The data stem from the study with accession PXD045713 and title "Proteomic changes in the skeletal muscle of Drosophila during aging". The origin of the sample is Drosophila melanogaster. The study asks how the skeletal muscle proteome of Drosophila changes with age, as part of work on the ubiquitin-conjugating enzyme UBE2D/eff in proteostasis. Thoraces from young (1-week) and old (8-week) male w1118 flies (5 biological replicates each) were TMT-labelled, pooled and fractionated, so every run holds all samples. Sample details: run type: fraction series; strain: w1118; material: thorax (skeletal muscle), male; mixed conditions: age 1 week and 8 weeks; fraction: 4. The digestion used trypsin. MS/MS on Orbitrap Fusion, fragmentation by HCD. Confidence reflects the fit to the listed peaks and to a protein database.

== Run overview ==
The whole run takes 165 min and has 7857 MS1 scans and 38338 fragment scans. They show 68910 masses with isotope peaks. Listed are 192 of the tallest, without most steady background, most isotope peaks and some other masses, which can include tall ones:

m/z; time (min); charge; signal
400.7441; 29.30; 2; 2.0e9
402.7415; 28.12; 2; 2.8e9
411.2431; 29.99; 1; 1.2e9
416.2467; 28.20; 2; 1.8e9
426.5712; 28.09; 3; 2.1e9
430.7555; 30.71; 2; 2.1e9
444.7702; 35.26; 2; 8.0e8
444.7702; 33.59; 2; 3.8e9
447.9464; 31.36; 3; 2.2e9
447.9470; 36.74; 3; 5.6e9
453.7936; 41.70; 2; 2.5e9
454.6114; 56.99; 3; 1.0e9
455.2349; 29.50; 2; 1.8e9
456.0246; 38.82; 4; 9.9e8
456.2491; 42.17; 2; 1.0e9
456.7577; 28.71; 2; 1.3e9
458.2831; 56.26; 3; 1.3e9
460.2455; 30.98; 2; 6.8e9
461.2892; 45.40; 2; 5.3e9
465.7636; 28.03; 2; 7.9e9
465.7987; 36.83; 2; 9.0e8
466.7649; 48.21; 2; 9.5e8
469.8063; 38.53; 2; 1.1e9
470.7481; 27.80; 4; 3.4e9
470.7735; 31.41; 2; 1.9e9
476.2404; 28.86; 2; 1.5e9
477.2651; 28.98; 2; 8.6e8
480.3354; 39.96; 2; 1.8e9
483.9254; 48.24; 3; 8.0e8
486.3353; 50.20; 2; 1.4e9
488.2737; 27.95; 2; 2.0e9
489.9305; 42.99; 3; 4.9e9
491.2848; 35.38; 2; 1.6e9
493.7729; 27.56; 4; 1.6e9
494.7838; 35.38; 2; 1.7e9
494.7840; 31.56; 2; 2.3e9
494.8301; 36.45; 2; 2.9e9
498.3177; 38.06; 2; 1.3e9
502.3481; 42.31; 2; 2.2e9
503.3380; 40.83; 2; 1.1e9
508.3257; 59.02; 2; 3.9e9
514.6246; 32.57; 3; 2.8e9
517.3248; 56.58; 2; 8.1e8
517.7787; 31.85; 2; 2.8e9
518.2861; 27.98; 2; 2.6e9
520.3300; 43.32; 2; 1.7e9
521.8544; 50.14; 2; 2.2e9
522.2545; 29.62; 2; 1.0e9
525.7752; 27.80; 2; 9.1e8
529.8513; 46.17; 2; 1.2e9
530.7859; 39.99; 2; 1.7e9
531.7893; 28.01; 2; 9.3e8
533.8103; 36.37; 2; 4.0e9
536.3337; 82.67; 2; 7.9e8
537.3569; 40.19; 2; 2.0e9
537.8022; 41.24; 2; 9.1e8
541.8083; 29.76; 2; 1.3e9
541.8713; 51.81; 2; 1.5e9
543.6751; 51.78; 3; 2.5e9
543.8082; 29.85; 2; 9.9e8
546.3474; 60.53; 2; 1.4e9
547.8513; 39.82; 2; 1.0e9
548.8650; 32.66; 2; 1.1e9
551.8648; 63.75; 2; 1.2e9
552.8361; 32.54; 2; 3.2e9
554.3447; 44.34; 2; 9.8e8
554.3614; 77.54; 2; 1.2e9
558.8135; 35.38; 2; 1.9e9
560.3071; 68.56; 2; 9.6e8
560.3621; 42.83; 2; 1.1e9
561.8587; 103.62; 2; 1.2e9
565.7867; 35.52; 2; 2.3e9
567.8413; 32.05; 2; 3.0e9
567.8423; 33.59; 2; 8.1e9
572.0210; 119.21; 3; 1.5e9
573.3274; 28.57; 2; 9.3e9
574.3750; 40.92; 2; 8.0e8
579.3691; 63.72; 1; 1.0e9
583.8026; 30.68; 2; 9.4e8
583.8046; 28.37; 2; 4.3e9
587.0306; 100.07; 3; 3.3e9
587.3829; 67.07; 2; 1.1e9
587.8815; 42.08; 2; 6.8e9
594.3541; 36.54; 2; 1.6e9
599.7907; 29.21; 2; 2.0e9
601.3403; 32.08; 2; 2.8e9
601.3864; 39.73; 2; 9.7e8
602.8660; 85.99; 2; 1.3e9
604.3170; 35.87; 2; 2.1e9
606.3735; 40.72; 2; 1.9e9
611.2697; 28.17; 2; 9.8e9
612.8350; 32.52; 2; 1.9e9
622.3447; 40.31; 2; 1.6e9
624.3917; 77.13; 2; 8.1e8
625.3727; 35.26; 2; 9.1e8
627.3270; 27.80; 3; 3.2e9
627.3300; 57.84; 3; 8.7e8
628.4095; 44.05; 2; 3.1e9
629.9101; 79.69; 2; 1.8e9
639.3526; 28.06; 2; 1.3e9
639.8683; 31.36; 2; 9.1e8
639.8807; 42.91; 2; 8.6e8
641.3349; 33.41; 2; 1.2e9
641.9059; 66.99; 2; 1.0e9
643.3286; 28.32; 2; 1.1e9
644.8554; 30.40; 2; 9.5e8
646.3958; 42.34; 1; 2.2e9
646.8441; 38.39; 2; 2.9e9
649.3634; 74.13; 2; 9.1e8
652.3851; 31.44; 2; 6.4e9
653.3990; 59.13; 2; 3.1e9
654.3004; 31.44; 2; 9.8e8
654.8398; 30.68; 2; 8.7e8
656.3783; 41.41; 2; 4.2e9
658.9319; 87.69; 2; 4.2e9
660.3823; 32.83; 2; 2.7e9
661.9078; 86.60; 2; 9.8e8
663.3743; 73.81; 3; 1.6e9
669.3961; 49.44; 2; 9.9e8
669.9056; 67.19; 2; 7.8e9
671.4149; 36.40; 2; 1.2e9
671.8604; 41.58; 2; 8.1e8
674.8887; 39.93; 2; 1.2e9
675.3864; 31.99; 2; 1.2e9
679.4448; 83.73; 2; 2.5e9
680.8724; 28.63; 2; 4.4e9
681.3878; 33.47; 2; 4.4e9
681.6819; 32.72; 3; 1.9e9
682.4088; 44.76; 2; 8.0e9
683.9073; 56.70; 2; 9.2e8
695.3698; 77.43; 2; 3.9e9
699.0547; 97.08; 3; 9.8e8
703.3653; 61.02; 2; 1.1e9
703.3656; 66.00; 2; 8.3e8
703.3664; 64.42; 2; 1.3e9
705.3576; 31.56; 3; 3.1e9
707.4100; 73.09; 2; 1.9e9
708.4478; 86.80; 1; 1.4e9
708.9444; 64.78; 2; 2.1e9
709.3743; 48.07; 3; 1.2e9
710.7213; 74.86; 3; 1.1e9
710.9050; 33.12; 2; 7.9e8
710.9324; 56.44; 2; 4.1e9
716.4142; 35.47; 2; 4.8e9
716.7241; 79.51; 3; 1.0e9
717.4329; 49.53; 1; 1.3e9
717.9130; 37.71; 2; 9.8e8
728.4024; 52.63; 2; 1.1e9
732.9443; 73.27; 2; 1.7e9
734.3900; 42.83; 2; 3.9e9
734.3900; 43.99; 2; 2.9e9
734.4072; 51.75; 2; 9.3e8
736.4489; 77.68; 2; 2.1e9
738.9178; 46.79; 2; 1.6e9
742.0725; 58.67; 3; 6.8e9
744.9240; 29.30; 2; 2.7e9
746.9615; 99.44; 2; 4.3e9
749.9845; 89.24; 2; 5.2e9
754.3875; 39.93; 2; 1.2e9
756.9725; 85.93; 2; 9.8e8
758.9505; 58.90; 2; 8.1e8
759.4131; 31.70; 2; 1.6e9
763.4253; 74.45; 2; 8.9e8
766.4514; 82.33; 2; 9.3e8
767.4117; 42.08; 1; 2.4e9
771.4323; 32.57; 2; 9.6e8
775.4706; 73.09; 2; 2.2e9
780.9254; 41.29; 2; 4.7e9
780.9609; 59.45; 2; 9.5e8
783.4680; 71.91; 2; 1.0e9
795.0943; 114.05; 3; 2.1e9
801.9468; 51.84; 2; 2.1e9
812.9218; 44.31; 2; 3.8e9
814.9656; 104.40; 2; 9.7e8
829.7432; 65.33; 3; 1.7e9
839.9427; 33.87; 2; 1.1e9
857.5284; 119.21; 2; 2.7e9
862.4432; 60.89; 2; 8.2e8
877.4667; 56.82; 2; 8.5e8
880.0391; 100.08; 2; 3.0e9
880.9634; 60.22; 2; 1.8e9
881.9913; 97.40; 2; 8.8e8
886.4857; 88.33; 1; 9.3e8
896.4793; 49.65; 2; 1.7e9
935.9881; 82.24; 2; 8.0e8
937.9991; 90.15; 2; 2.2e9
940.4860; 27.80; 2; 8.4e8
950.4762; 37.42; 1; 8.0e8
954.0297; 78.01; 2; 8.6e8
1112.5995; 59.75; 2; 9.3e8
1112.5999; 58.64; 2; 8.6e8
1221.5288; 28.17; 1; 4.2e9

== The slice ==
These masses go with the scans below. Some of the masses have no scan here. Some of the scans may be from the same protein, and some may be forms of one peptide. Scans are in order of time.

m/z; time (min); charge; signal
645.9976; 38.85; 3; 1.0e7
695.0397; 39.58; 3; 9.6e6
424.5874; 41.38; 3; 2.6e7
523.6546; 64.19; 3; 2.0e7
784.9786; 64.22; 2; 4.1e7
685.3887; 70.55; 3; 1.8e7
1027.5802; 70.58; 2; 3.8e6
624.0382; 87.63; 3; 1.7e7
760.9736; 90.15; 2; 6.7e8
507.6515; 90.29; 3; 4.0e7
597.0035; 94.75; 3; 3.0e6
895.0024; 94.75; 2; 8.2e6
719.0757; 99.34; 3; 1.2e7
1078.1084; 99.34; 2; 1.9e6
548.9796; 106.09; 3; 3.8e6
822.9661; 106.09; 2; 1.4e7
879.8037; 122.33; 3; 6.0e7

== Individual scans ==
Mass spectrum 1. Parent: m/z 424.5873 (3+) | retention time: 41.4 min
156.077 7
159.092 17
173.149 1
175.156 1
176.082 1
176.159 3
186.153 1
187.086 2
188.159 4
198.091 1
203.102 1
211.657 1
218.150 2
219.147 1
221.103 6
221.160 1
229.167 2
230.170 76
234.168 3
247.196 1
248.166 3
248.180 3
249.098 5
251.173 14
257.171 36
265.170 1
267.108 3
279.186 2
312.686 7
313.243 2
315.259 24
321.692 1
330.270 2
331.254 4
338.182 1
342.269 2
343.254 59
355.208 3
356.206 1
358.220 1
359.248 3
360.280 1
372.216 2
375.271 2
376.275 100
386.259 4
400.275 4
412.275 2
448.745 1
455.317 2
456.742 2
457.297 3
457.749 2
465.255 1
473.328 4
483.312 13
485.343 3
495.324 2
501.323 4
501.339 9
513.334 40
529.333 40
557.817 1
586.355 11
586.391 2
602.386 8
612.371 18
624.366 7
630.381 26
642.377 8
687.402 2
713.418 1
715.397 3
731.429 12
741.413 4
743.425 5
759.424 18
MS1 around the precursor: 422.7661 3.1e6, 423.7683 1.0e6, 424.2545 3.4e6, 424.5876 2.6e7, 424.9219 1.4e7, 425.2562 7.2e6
Peak identities:
230.170 intact tag
315.259 a(1)
343.254 b(1)
359.248 y(1)-17
376.275 y(1)
400.275 b(2)
448.745 b(6)^2
455.317 y(2)-18
456.742 y(6)-17^2
465.255 y(6)^2
473.328 y(2)
529.333 b(3)-18
Sequences that fit:
1. (tmt)-LGFDHPK(tmt)	very likely, 85%
2. anything else	long shot, 15%

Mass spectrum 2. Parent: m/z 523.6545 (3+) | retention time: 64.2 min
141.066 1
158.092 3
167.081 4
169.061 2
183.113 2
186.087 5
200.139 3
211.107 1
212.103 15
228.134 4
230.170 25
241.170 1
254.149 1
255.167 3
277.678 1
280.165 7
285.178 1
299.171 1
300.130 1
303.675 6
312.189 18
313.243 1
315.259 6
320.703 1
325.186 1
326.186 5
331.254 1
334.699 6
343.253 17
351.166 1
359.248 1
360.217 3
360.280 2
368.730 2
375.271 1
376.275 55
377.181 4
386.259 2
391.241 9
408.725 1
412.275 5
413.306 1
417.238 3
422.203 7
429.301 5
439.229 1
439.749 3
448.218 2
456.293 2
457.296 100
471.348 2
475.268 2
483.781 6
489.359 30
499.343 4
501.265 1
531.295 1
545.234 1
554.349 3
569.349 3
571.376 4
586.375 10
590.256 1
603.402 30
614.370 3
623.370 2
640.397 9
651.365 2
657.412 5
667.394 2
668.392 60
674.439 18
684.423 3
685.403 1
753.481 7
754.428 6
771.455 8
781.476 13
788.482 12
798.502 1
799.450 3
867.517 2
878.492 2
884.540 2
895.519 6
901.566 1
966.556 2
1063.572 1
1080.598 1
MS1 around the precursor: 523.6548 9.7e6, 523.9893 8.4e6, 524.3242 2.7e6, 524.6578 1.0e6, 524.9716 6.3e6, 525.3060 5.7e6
Peak identities:
158.092 int NA-28
186.087 int NA
200.139 int NL-28
212.103 int NP
228.134 int NL
230.170 intact tag
299.171 int LNA
300.130 int NAN
315.259 a(1)
325.186 int PNL
343.253 b(1)
359.248 y(1)-17
376.275 y(1)
429.301 a(2)
439.229 int NPNL
457.296 b(2)
471.348 y(2)-18
489.359 y(2)
554.349 b(3)
586.375 y(3)-17
603.402 y(3)
640.397 a(4)
651.365 b(4)-17
657.412 y(4)-17
668.392 b(4)
674.439 y(4)
753.481 a(5)
771.455 y(5)-17
781.476 b(5)
788.482 y(5)
867.517 a(6)
878.492 b(6)-17
884.540 y(6)-17
895.519 b(6)
901.566 y(6)
966.556 b(7)
1063.572 b(8)-17
1080.598 b(8)
Sequences that fit:
1. (tmt)-INPNLNANLK(tmt)	near certain, 99%

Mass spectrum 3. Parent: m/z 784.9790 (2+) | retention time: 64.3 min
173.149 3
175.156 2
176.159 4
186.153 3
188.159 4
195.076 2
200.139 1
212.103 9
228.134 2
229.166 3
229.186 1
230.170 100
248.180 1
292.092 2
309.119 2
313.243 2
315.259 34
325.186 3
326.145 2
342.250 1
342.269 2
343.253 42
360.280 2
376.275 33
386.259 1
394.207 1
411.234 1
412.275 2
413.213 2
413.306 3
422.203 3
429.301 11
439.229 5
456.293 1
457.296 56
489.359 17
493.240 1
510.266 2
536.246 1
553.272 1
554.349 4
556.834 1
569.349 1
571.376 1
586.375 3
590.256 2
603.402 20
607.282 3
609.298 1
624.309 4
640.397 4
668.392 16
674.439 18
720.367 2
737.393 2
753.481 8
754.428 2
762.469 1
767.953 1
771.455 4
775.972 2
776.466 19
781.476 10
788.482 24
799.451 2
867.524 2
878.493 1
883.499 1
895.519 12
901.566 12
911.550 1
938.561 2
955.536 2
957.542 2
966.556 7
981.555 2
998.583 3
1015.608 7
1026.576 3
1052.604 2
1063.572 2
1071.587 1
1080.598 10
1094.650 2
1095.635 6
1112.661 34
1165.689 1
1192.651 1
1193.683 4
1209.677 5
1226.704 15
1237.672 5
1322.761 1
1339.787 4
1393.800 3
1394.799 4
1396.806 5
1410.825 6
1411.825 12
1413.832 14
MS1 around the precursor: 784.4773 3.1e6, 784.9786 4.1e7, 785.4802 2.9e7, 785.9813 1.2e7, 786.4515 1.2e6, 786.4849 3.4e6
Same neutral mass as scan 2, at another charge and at about the same time. Recurring here: scan 2's b(7), b(8), y(1), y(2), y(3), y(4), y(5) and y(6).
Peak identities:
200.139 int NL-28
212.103 int NP
228.134 int NL
230.170 intact tag
315.259 a(1)
325.186 int PNL
326.145 int NPN
343.253 b(1)
376.275 y(1)
413.213 int NLNA
429.301 a(2)
439.229 int NPNL
457.296 b(2)
489.359 y(2)
510.266 int PNLNA
554.349 b(3)
556.834 y(8)^2
586.375 y(3)-17
603.402 y(3)
624.309 int PNLNAN
640.397 a(4)
668.392 b(4)
674.439 y(4)
753.481 a(5)
771.455 y(5)-17
775.972 precursor-18^2
776.466 precursor-17^2
781.476 b(5)
788.482 y(5)
867.524 a(6)
878.493 b(6)-17
895.519 b(6)
901.566 y(6)
938.561 a(7)
966.556 b(7)
998.583 y(7)-17
1015.608 y(7)
1052.604 a(8)
1063.572 b(8)-17
1080.598 b(8)
1095.635 y(8)-17
1112.661 y(8)
1165.689 a(9)
1193.683 b(9)
1209.677 y(9)-17
1226.704 y(9)
Sequences that fit:
1. (tmt)-INPNLNANLK(tmt)	near certain, 99%

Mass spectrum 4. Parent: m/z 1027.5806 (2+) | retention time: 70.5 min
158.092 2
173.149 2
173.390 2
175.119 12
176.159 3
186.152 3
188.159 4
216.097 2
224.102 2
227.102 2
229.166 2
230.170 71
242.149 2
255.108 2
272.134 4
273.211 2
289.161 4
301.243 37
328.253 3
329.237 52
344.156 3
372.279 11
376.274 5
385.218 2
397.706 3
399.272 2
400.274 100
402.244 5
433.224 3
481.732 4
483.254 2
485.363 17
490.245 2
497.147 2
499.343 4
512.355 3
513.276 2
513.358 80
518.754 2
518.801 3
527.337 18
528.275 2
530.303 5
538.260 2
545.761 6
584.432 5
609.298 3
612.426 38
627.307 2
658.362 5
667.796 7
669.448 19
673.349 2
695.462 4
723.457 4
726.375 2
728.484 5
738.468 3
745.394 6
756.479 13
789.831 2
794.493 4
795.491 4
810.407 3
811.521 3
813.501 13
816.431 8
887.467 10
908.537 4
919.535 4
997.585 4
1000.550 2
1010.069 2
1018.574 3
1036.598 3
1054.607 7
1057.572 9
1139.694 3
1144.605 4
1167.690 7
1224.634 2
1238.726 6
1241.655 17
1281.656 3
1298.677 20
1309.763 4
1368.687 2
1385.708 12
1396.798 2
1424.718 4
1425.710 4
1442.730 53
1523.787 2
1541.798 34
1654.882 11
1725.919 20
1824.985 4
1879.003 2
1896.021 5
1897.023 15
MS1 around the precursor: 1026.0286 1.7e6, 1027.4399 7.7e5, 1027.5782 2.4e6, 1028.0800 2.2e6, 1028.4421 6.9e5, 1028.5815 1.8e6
Peak identities:
158.092 y(1)-17
175.119 y(1)
216.097 int SQ
230.170 intact tag
242.149 int QL
272.134 y(2)-17
289.161 y(2)
301.243 a(1)
329.237 b(1)
344.156 int SQQ
372.279 a(2)
385.218 y(3)-17
400.274 b(2)
402.244 y(3)
485.363 a(3)
513.276 y(4)-17
513.358 b(3)
530.303 y(4)
584.432 a(4)
612.426 b(4)
658.362 y(5)
669.448 b(5)
728.484 a(6)
738.468 b(6)-18
745.394 y(6)
756.479 b(6)
795.491 b(7)-18
813.501 b(7)
816.431 y(7)
887.467 y(8)
997.585 b(9)
1000.550 y(9)
1018.574 precursor-18^2
1036.598 b(10)-18
1054.607 b(10)
1057.572 y(10)
1139.694 a(11)
1144.605 y(11)
1167.690 b(11)
1224.634 y(12)-17
1238.726 b(12)
1241.655 y(12)
1281.656 y(13)-17
1298.677 y(13)
1309.763 b(13)
1368.687 y(14)-17
1385.708 y(14)
1396.798 b(14)
1424.718 y(15)-18
1425.710 y(15)-17
1442.730 y(15)
1523.787 y(16)-18
1541.798 y(16)
1654.882 y(17)
1725.919 y(18)
Sequences that fit:
1. (tmt)-VAIVGSGPSGLAASQQLNR	near certain, 99%

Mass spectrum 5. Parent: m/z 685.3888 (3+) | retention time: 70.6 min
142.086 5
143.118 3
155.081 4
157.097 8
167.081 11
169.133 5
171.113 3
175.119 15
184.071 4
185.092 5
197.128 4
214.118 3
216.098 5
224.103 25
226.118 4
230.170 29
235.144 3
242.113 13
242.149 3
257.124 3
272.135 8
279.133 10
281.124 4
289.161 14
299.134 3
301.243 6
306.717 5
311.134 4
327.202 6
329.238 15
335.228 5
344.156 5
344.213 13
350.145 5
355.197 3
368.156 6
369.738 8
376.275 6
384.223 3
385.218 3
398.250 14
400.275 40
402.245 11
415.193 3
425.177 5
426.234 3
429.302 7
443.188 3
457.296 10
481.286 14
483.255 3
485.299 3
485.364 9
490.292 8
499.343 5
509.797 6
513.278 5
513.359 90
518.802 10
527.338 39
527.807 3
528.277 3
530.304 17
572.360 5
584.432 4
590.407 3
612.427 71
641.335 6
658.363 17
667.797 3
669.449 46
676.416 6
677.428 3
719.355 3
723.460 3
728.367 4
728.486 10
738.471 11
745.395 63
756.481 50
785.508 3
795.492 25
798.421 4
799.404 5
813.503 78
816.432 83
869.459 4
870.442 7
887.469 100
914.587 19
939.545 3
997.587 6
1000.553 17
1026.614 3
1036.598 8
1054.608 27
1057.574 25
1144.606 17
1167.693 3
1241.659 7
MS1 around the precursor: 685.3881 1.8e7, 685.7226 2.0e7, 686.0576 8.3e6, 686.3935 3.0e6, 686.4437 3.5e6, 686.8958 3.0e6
Same neutral mass as scan 4, at another charge and at about the same time. Shared peaks include that scan's y(5), y(6), y(7), y(8), y(9), y(10), y(11) and y(12).
Peak identities:
143.118 int GL-28
155.081 int GP
157.097 int VG
167.081 int PS-18
171.113 int GL
175.119 y(1)
185.092 int PS
216.098 int SQ
224.103 int SGP-18
230.170 intact tag
242.113 int SGP
242.149 int QL
257.124 int QQ
272.135 y(2)-17
289.161 y(2)
299.134 int GSGP
301.243 a(1)
329.238 b(1)
344.156 int SQQ
355.197 int PSGL
385.218 y(3)-17
400.275 b(2)
402.245 y(3)
415.193 int ASQQ
426.234 int PSGLA
485.364 a(3)
513.278 y(4)-17
513.359 b(3)
530.304 y(4)
584.432 a(4)
612.427 b(4)
641.335 y(5)-17
658.363 y(5)
669.449 b(5)
728.367 y(6)-17
728.486 a(6)
738.471 b(6)-18
745.395 y(6)
756.481 b(6)
785.508 a(7)
795.492 b(7)-18
798.421 y(7)-18
799.404 y(7)-17
813.503 b(7)
816.432 y(7)
869.459 y(8)-18
870.442 y(8)-17
887.469 y(8)
997.587 b(9)
1000.553 y(9)
1026.614 a(10)
1036.598 b(10)-18
1054.608 b(10)
1057.574 y(10)
1144.606 y(11)
1167.693 b(11)
1241.659 y(12)
Sequences that fit:
1. (tmt)-VAIVGSGPSGLAASQQLNR	near certain, 99%

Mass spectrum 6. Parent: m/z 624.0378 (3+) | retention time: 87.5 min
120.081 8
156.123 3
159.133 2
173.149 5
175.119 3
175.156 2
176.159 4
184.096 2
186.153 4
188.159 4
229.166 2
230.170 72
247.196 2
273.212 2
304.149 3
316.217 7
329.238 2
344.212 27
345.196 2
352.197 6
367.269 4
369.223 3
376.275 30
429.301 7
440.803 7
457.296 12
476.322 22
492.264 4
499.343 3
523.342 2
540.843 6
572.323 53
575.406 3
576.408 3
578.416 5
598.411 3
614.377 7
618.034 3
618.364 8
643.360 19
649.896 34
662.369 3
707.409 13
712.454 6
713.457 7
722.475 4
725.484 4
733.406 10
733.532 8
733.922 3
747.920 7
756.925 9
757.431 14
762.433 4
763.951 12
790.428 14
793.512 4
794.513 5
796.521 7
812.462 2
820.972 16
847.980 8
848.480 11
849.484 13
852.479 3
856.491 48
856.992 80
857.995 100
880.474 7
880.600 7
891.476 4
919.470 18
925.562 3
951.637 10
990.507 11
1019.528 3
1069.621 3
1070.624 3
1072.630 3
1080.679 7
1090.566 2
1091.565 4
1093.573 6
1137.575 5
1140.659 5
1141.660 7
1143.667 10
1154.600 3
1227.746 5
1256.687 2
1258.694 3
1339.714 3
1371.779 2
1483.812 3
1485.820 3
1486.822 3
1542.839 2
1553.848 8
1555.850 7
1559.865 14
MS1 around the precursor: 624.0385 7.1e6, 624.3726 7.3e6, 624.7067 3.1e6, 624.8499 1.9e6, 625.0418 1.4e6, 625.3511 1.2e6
Peak identities:
120.081 immonium F
230.170 intact tag
316.217 a(1)
344.212 b(1)
367.269 y(2)^2
376.275 y(1)
429.301 a(2)
440.803 y(3)^2
457.296 b(2)
476.322 y(4)^2
540.843 y(5)^2
572.323 b(3)
614.377 y(6)^2
618.034 precursor-18^3
618.364 precursor-17^3
643.360 b(4)
649.896 y(7)^2
707.409 y(8)^2
733.532 y(2)
747.920 b(9)^2
762.433 a(5)
763.951 y(9)^2
790.428 b(5)
880.600 y(3)
891.476 a(6)
919.470 b(6)
951.637 y(4)
990.507 b(7)
1080.679 y(5)
1137.575 b(8)
1227.746 y(6)
Sequences that fit:
1. (tmt)-NLDAFEAFK(tmt)K(tmt)	near certain, 99%

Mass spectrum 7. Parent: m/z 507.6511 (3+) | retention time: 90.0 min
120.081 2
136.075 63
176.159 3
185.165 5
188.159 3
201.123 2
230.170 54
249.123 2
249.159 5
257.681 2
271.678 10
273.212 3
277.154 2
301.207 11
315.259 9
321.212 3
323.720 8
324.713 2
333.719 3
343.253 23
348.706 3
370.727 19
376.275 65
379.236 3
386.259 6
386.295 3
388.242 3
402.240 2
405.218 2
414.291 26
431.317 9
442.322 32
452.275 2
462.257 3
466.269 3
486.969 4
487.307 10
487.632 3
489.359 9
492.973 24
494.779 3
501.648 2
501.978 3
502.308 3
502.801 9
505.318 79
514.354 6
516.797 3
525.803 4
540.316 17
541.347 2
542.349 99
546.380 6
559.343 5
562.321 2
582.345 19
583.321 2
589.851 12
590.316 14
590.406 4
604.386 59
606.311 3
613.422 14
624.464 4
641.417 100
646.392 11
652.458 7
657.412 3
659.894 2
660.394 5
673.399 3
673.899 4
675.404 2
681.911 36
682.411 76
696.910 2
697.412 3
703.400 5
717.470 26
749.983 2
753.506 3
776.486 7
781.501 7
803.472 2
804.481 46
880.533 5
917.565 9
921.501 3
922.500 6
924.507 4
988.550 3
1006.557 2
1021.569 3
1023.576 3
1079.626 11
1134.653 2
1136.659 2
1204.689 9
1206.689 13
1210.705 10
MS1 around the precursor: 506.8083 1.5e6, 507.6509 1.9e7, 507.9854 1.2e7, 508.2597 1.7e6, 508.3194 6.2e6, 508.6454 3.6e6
Peak identities:
136.075 immonium Y
230.170 intact tag
249.159 int YL-28
273.212 a(1)
277.154 int YL
301.207 b(1)
376.275 y(1)
386.295 a(2)
414.291 b(2)
487.307 y(2)-18
501.648 precursor-18^3
501.978 precursor-17^3
502.308 precursor-17^3 isotope
505.318 y(2)
514.354 a(3)
542.349 b(3)
604.386 y(3)
613.422 a(4)
641.417 b(4)
717.470 y(4)
776.486 a(5)
804.481 b(5)
880.533 y(5)
917.565 b(6)
Sequences that fit:
1. (tmt)-AIQVYLVEK(tmt)	near certain, 99%

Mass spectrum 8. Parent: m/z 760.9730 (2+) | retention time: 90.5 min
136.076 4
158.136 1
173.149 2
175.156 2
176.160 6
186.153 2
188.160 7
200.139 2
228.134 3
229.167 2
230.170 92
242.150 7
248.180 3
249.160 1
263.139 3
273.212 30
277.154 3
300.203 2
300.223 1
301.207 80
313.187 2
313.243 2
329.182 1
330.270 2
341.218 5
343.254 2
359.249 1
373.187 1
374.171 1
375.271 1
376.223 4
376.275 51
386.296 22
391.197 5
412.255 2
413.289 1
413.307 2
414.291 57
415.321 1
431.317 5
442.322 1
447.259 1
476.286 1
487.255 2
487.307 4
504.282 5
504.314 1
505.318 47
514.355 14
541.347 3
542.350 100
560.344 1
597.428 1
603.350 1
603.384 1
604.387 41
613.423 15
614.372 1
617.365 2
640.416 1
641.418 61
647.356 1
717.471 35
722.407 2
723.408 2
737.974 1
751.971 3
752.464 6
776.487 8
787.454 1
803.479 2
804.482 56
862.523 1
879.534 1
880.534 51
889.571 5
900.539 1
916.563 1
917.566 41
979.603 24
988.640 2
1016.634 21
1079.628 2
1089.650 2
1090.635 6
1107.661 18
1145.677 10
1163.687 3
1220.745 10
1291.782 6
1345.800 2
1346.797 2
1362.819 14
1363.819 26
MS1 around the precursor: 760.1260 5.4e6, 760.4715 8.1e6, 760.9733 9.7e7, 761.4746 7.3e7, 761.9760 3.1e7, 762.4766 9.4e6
The same neutral mass as scan 7, at another charge and at about the same time. Shared peaks include that scan's b(4), b(5), b(6), y(1), y(2), y(3), y(4) and y(5).
Peak identities:
136.076 immonium Y
200.139 int QV-28
228.134 int QV
230.170 intact tag
242.150 int IQ
249.160 int YL-28
263.139 int VY
273.212 a(1)
277.154 int YL
301.207 b(1)
341.218 int IQV
359.249 y(1)-17
376.223 int VYL
376.275 y(1)
386.296 a(2)
391.197 int QVY
414.291 b(2)
487.307 y(2)-18
504.282 int IQVY
505.318 y(2)
514.355 a(3)
542.350 b(3)
604.387 y(3)
613.423 a(4)
641.418 b(4)
717.471 y(4)
751.971 precursor-18^2
752.464 precursor-17^2
776.487 a(5)
787.454 b(5)-17
804.482 b(5)
862.523 y(5)-18
880.534 y(5)
889.571 a(6)
900.539 b(6)-17
917.566 b(6)
979.603 y(6)
988.640 a(7)
1016.634 b(7)
1089.650 y(7)-18
1090.635 y(7)-17
1107.661 y(7)
1145.677 b(8)
1220.745 y(8)
Sequences that fit:
1. (tmt)-AIQVYLVEK(tmt)	near certain, 99%

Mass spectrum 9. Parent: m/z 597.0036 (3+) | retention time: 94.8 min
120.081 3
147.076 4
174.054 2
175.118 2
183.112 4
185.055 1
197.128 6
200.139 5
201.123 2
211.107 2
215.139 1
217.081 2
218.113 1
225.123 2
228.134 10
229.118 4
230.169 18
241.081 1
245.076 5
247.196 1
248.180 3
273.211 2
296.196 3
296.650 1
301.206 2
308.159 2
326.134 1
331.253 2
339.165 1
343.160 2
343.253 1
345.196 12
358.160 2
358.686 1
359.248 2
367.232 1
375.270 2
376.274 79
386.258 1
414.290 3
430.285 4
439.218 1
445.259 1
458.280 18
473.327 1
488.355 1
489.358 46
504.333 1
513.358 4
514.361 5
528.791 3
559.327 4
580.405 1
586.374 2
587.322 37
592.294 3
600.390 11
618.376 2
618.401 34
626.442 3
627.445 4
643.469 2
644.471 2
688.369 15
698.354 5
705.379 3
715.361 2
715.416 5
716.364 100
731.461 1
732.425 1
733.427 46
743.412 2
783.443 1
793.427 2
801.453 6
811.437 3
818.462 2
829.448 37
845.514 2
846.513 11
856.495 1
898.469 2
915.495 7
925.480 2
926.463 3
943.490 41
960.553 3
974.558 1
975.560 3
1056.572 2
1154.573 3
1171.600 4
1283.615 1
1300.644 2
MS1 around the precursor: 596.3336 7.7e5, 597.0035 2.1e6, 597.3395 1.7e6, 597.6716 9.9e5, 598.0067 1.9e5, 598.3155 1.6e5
Peak identities:
200.139 int LN-28
201.123 int LD-28
217.081 int DE-28
228.134 int LN
229.118 int LD
230.169 intact tag
245.076 int DE
343.160 int NLD
345.196 b(1)
358.160 int LDE
359.248 y(1)-17
376.274 y(1)
430.285 a(2)
458.280 b(2)
489.358 y(2)
559.327 a(3)
587.322 b(3)
600.390 y(3)-18
618.401 y(3)
688.369 a(4)
698.354 b(4)-18
715.416 y(4)-18
716.364 b(4)
733.427 y(4)
801.453 a(5)
811.437 b(5)-18
829.448 b(5)
846.513 y(5)
915.495 a(6)
925.480 b(6)-18
926.463 b(6)-17
943.490 b(6)
960.553 y(6)
1056.572 b(7)
1154.573 b(8)-17
1171.600 b(8)
1283.615 b(9)-17
1300.644 b(9)
Sequences that fit:
1. (tmt)-DIEELNLDEIK(tmt)	near certain, 99%

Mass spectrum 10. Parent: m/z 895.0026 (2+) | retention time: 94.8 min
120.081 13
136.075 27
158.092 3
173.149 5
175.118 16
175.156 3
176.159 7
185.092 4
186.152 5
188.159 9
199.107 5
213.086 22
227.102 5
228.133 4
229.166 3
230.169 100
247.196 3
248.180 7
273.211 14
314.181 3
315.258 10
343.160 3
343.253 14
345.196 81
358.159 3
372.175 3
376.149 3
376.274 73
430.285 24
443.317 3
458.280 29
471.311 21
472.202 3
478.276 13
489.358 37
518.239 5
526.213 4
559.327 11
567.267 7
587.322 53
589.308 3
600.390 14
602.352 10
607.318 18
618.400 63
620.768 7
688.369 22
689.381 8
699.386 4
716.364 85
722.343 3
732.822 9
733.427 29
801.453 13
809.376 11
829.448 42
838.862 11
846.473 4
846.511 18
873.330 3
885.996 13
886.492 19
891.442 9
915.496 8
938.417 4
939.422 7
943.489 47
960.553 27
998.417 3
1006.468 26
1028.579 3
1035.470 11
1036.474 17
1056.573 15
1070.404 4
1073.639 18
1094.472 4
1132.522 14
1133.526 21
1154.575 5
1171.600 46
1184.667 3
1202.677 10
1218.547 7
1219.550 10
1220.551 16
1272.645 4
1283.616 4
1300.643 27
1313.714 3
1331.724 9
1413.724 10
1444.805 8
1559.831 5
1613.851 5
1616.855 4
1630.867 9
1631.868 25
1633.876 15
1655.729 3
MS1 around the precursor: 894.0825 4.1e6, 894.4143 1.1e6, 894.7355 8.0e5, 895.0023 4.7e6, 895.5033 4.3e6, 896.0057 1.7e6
Same neutral mass as scan 9, in a different charge state and at about the same time. Shared peaks include that scan's b(8), b(9), y(1), y(2), y(3), y(4), y(5) and y(6).
Peak identities:
228.133 int LN
230.169 intact tag
343.160 int NLD
345.196 b(1)
358.159 int LDE
372.175 int IEE
376.274 y(1)
430.285 a(2)
458.280 b(2)
472.202 int NLDE
489.358 y(2)
559.327 a(3)
587.322 b(3)
600.390 y(3)-18
618.400 y(3)
688.369 a(4)
716.364 b(4)
733.427 y(4)
801.453 a(5)
829.448 b(5)
846.511 y(5)
885.996 precursor-18^2
886.492 precursor-17^2
915.496 a(6)
943.489 b(6)
960.553 y(6)
1028.579 a(7)
1056.573 b(7)
1073.639 y(7)
1154.575 b(8)-17
1171.600 b(8)
1184.667 y(8)-18
1202.677 y(8)
1272.645 a(9)
1283.616 b(9)-17
1300.643 b(9)
1313.714 y(9)-18
1331.724 y(9)
1413.724 b(10)
1444.805 y(10)
Sequences that fit:
1. (tmt)-DIEELNLDEIK(tmt)	near certain, 99%

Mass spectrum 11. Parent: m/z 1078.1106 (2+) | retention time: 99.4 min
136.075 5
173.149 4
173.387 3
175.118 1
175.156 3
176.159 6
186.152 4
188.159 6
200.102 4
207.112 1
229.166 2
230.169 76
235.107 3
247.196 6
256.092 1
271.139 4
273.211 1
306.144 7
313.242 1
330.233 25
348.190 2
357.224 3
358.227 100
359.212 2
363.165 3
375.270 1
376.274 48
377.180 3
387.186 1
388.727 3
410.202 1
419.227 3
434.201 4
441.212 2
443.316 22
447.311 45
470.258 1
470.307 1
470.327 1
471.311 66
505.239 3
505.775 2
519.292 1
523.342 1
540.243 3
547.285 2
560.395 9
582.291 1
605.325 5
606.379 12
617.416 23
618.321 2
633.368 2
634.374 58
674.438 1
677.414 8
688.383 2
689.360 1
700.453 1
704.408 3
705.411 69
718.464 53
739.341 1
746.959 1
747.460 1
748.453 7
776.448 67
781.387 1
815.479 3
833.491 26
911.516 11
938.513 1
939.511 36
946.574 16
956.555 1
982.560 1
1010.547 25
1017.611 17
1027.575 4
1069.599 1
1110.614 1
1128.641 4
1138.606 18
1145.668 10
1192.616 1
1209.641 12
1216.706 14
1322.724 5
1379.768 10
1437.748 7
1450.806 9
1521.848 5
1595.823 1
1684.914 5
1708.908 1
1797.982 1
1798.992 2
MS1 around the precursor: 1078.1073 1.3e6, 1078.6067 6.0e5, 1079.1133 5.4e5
Peak identities:
136.075 immonium Y
200.102 int AQ
207.112 int YA-28
230.169 intact tag
235.107 int YA
271.139 int AQA
306.144 int YAA
330.233 a(1)
348.190 int IYA
358.227 b(1)
363.165 int YAQ
376.274 y(1)
377.180 int AAYA
387.186 int IDTG
419.227 int IYAA
434.201 int AYAQ
443.316 a(2)
447.311 y(2)
471.311 b(2)
560.395 y(3)
606.379 a(3)
617.416 y(4)
634.374 b(3)
677.414 a(4)
688.383 b(4)-17
700.453 y(5)-18
705.411 b(4)
718.464 y(5)
748.453 a(5)
776.448 b(5)
815.479 y(6)-18
833.491 y(6)
911.516 a(6)
939.511 b(6)
946.574 y(7)
1010.547 b(7)
1017.611 y(8)
1069.599 precursor-17^2
1110.614 a(8)
1128.641 y(9)-17
1138.606 b(8)
1145.668 y(9)
1192.616 b(9)-17
1209.641 b(9)
1216.706 y(10)
1322.724 b(10)
1379.768 y(11)
1437.748 b(11)
1450.806 y(12)
1521.848 y(13)
1595.823 b(13)
1684.914 y(14)
1708.908 b(14)
1797.982 y(15)
1798.992 y(15) isotope
Sequences that fit:
1. (tmt)-QIYAAYAQAIDTGIAK(tmt)	near certain, 99%

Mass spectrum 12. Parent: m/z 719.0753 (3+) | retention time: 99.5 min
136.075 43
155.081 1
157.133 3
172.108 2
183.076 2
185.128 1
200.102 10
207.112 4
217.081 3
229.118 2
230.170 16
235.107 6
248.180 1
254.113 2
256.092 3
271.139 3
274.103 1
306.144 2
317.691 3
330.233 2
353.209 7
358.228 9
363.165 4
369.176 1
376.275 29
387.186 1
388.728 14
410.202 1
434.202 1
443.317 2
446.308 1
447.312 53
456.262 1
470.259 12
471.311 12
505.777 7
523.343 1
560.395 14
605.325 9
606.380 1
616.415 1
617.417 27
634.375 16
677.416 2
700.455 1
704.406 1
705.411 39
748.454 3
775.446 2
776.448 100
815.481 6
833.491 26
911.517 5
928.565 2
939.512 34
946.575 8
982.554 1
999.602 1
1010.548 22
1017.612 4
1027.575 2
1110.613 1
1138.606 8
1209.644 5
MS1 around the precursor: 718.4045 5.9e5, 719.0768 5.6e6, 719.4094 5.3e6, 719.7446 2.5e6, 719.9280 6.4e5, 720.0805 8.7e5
Same neutral mass as scan 11, at another charge and at about the same time. The peaks in common include scan 11's b(9), y(1), y(2), y(3), y(4), y(6), y(7) and y(8).
Peak identities:
136.075 immonium Y
157.133 int AI-28
172.108 int AQ-28
185.128 int AI
200.102 int AQ
207.112 int YA-28
217.081 int DT
229.118 int ID
230.170 intact tag
235.107 int YA
256.092 int DTG-18
271.139 int AQA
274.103 int DTG
306.144 int YAA
330.233 a(1)
358.228 b(1)
363.165 int YAQ
376.275 y(1)
387.186 int IDTG
434.202 int AYAQ
443.317 a(2)
447.312 y(2)
471.311 b(2)
560.395 y(3)
606.380 a(3)
617.417 y(4)
634.375 b(3)
677.416 a(4)
700.455 y(5)-18
705.411 b(4)
748.454 a(5)
776.448 b(5)
815.481 y(6)-18
833.491 y(6)
911.517 a(6)
928.565 y(7)-18
939.512 b(6)
946.575 y(7)
982.554 a(7)
999.602 y(8)-18
1010.548 b(7)
1017.612 y(8)
1110.613 a(8)
1138.606 b(8)
1209.644 b(9)
Sequences that fit:
1. (tmt)-QIYAAYAQAIDTGIAK(tmt)	near certain, 99%

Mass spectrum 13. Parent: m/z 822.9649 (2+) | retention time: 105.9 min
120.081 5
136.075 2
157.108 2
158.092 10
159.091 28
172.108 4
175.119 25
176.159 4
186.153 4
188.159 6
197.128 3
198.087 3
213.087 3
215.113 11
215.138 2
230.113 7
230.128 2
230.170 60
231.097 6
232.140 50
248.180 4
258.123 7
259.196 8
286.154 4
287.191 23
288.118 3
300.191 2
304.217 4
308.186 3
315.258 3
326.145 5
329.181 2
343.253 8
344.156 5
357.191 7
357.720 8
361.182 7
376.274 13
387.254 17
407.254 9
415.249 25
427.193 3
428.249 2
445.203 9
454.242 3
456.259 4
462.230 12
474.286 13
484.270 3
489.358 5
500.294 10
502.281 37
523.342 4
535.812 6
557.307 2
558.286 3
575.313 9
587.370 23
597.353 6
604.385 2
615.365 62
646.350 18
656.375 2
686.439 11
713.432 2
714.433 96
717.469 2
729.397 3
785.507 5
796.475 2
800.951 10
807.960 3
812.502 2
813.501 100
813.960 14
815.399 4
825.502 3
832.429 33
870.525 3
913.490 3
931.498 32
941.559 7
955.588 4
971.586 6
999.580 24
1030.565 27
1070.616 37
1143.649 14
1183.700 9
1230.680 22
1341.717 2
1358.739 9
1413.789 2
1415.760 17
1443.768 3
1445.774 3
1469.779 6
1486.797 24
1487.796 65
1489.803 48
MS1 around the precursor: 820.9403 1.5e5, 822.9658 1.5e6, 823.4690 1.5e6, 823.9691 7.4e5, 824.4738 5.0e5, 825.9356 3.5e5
Peak identities:
157.108 y(1)-18
158.092 y(1)-17
159.091 immonium W
175.119 y(1)
197.128 int IT-18
213.087 int TE-18
215.113 y(2)-17
215.138 int IT
230.128 int WA-28
230.170 intact tag
231.097 int TE
232.140 y(2)
258.123 int WA
259.196 a(1)
286.154 int VW
287.191 b(1)
288.118 int TEG
300.191 int SLV
329.181 int QSL
344.156 y(3)-17
357.191 int VWA
361.182 y(3)
387.254 a(2)
415.249 b(2)
428.249 int QSLV
445.203 y(4)-17
456.259 int VVWA
462.230 y(4)
474.286 a(3)
484.270 b(3)-18
502.281 b(3)
557.307 y(5)-18
558.286 y(5)-17
575.313 y(5)
587.370 a(4)
597.353 b(4)-18
615.365 b(4)
646.350 y(6)
686.439 a(5)
714.433 b(5)
785.507 a(6)
796.475 b(6)-17
813.501 b(6)
813.960 precursor-18^2
815.399 y(7)-17
832.429 y(7)
913.490 y(8)-18
931.498 y(8)
971.586 a(7)
999.580 b(7)
1030.565 y(9)
1070.616 b(8)
1143.649 y(10)
1183.700 b(9)
1230.680 y(11)
1341.717 y(12)-17
1358.739 y(12)
1413.789 b(11)
Sequences that fit:
1. (tmt)-GQSLVVWAITEGR	near certain, 99%

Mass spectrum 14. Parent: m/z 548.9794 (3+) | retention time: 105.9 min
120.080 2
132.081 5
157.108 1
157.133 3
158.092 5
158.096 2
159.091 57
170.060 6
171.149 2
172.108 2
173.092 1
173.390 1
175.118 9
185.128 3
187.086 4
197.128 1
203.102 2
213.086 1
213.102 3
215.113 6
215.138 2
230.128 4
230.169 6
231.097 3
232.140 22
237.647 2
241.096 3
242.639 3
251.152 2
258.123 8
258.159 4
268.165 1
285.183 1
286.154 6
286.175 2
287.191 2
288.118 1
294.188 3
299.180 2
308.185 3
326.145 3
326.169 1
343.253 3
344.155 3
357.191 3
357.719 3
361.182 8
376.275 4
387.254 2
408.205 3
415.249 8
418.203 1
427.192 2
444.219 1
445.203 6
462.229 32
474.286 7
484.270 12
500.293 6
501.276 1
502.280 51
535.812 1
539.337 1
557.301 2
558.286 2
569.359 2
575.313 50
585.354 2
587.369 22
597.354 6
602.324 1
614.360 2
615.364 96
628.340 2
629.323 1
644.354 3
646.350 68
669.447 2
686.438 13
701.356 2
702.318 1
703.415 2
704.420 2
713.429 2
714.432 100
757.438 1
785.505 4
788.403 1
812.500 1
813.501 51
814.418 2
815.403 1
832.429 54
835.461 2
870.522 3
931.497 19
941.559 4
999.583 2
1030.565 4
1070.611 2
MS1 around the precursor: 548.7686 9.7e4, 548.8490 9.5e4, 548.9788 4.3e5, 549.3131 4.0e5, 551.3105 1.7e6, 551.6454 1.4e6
The same neutral mass as scan 13, in a different charge state and at about the same time. The peaks in common include scan 13's y(2), y(3), y(4), y(5), y(6), y(7), y(8) and y(9).
Peak identities:
157.108 y(1)-18
157.133 int AI-28
158.092 y(1)-17
159.091 immonium W
175.118 y(1)
185.128 int AI
197.128 int IT-18
203.102 int TE-28
213.086 int TE-18
215.113 y(2)-17
215.138 int IT
230.128 int WA-28
230.169 intact tag
231.097 int TE
232.140 y(2)
258.123 int WA
258.159 int VW-28
268.165 int AIT-18
286.154 int VW
286.175 int AIT
287.191 b(1)
288.118 int TEG
344.155 y(3)-17
357.191 int VWA
361.182 y(3)
387.254 a(2)
408.205 y(7)-17^2
415.249 b(2)
444.219 y(4)-18
445.203 y(4)-17
462.229 y(4)
474.286 a(3)
484.270 b(3)-18
502.280 b(3)
557.301 y(5)-18
558.286 y(5)-17
575.313 y(5)
587.369 a(4)
597.354 b(4)-18
615.364 b(4)
628.340 y(6)-18
629.323 y(6)-17
646.350 y(6)
686.438 a(5)
714.432 b(5)
785.505 a(6)
813.501 b(6)
814.418 y(7)-18
815.403 y(7)-17
832.429 y(7)
931.497 y(8)
999.583 b(7)
1030.565 y(9)
1070.611 b(8)
Sequences that fit:
1. (tmt)-GQSLVVWAITEGR	near certain, 99%

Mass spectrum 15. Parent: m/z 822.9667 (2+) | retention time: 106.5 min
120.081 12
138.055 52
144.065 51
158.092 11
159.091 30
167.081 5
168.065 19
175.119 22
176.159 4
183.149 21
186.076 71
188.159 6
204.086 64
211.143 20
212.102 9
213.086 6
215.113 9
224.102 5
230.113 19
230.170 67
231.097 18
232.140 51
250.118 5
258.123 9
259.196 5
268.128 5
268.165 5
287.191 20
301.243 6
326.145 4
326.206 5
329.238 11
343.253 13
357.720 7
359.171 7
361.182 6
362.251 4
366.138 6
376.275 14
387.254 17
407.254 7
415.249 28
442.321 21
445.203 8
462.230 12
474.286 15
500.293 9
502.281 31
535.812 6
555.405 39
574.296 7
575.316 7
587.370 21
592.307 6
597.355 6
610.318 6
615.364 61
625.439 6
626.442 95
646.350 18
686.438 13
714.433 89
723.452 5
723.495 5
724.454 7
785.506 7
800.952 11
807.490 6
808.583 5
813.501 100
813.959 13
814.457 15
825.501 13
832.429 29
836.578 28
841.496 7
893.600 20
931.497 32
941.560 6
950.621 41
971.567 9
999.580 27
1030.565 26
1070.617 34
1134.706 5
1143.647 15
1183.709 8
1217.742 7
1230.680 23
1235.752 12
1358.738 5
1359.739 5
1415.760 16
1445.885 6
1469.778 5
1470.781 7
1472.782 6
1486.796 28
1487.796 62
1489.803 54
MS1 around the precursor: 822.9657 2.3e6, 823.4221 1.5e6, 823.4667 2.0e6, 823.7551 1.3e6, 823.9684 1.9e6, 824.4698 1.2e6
The same neutral mass as scan 14, at another charge. The peaks in common include scan 14's y(2), y(3), y(4), y(5), y(6), y(7), y(8) and y(9).
Peak identities:
158.092 y(1)-17
159.091 immonium W
175.119 y(1)
215.113 y(2)-17
230.170 intact tag
232.140 y(2)
259.196 a(1)
287.191 b(1)
361.182 y(3)
387.254 a(2)
415.249 b(2)
445.203 y(4)-17
462.230 y(4)
474.286 a(3)
502.281 b(3)
575.316 y(5)
587.370 a(4)
597.355 b(4)-18
615.364 b(4)
646.350 y(6)
686.438 a(5)
714.433 b(5)
785.506 a(6)
813.501 b(6)
813.959 precursor-18^2
814.457 precursor-17^2
832.429 y(7)
931.497 y(8)
999.580 b(7)
1030.565 y(9)
1070.617 b(8)
1143.647 y(10)
1183.709 b(9)
1230.680 y(11)
1358.738 y(12)
1359.739 y(12) isotope
Sequences that fit:
1. (tmt)-GQSLVVWAITEGR	near certain, 99%

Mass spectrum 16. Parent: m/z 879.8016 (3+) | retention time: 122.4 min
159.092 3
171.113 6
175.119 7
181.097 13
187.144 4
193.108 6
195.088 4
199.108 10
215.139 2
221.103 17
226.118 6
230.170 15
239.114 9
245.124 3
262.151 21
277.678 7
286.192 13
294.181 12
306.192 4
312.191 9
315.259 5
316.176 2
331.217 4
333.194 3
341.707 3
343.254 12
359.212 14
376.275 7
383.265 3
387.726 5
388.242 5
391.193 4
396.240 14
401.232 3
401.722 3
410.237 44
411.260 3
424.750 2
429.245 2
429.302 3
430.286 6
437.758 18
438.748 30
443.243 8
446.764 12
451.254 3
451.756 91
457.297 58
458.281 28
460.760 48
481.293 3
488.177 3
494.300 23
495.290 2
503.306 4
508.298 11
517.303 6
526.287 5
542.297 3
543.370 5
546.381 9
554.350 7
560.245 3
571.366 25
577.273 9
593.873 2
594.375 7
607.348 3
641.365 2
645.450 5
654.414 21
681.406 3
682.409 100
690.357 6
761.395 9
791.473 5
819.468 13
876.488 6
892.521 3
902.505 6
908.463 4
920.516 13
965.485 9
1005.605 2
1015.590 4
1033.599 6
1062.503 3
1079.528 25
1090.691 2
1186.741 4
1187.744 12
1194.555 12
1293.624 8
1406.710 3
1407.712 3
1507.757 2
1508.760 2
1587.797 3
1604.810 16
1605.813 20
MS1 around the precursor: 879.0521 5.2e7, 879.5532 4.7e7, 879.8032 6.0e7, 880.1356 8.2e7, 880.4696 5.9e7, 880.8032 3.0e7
Peak identities:
159.092 immonium W
171.113 int PT-28
175.119 y(1)
181.097 int PT-18
187.144 int TI-28
199.108 int PT
215.139 int TI
221.103 int HT-18
226.118 int PQ
230.170 intact tag
239.114 int HT
245.124 y(2)-17
262.151 y(2)
294.181 int TIP-18
312.191 int TIP
315.259 a(1)
343.254 b(1)
391.193 y(3)
401.232 b(5)-18^2
401.722 b(5)-17^2
410.237 b(5)^2
411.260 int PTLV
429.302 a(2)
451.756 b(6)-18^2
457.297 b(2)
460.760 b(6)^2
508.298 b(7)-18^2
517.303 b(7)^2
526.287 int PTLVD
554.350 b(3)
560.245 y(4)-17
577.273 y(4)
607.348 b(9)-18^2
654.414 a(4)
682.409 b(4)
690.357 y(5)
761.395 y(6)
791.473 a(5)
819.468 b(5)
892.521 a(6)
902.505 b(6)-18
908.463 y(7)
920.516 b(6)
965.485 y(8)
1005.605 a(7)
1015.590 b(7)-18
1033.599 b(7)
1062.503 y(9)-17
1079.528 y(9)
1194.555 y(10)
1293.624 y(11)
1406.710 y(12)
1407.712 y(12) isotope
1507.757 y(13)
1508.760 y(13) isotope
1604.810 y(14)
1605.813 y(14) isotope
Sequences that fit:
1. (tmt)-INPQHTIPTLVDNGFALWESR	toss-up, 50%
2. (tmt)-LNPQHTIPTLVDNGFAIWESR	toss-up, 50%
Mass alone cannot separate the I and L versions.

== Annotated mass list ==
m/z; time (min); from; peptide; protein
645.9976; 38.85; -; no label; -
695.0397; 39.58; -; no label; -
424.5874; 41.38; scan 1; (tmt)-LGFDHPK(tmt); mmy
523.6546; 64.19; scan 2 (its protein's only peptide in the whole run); (tmt)-INPNLNANLK(tmt); Junctophilin (Q966S5) (rests on one peptide)
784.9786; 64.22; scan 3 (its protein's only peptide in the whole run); (tmt)-INPNLNANLK(tmt); Junctophilin (Q966S5) (rests on one peptide)
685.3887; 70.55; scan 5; (tmt)-VAIVGSGPSGLAASQQLNR; Glts
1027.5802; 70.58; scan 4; (tmt)-VAIVGSGPSGLAASQQLNR; Glts
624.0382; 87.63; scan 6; (tmt)-NLDAFEAFK(tmt)K(tmt); Glts
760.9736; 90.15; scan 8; (tmt)-AIQVYLVEK(tmt); GstD1
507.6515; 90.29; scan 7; (tmt)-AIQVYLVEK(tmt); GstD1
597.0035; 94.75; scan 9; (tmt)-DIEELNLDEIK(tmt); mmy
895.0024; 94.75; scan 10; (tmt)-DIEELNLDEIK(tmt); mmy
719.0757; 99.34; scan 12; (tmt)-QIYAAYAQAIDTGIAK(tmt); Glts
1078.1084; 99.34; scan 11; (tmt)-QIYAAYAQAIDTGIAK(tmt); Glts
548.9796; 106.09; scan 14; (tmt)-GQSLVVWAITEGR; Glts
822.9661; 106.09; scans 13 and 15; (tmt)-GQSLVVWAITEGR; Glts
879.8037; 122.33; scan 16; (tmt)-INPQHTIPTLVDNGFALWESR (I or L uncertain); GstD1 (or a close relative)

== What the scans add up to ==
- Scans 1, 9 and 10: 2 peptides of UDP-N-acetylglucosamine diphosphorylase (mmy, Q8IGT8). These scans cover residues 90-100 and 169-175 of its 536 residues.
- Scans 4, 5, 6, 11, 12, 13, 14 and 15: 4 peptides of Glutamate synthase [NADH] (Glts, M9NFH8). These scans cover residues 788-803, 906-915, 1770-1788 and 2076-2088 of its 2115 residues.
- Scans 7, 8 and 16: 2 peptides of Glutathione S-transferase D1 (GstD1, P20432). These scans cover residues 47-76 of its 209 residues. 1 of the peptides could also come from a close relative.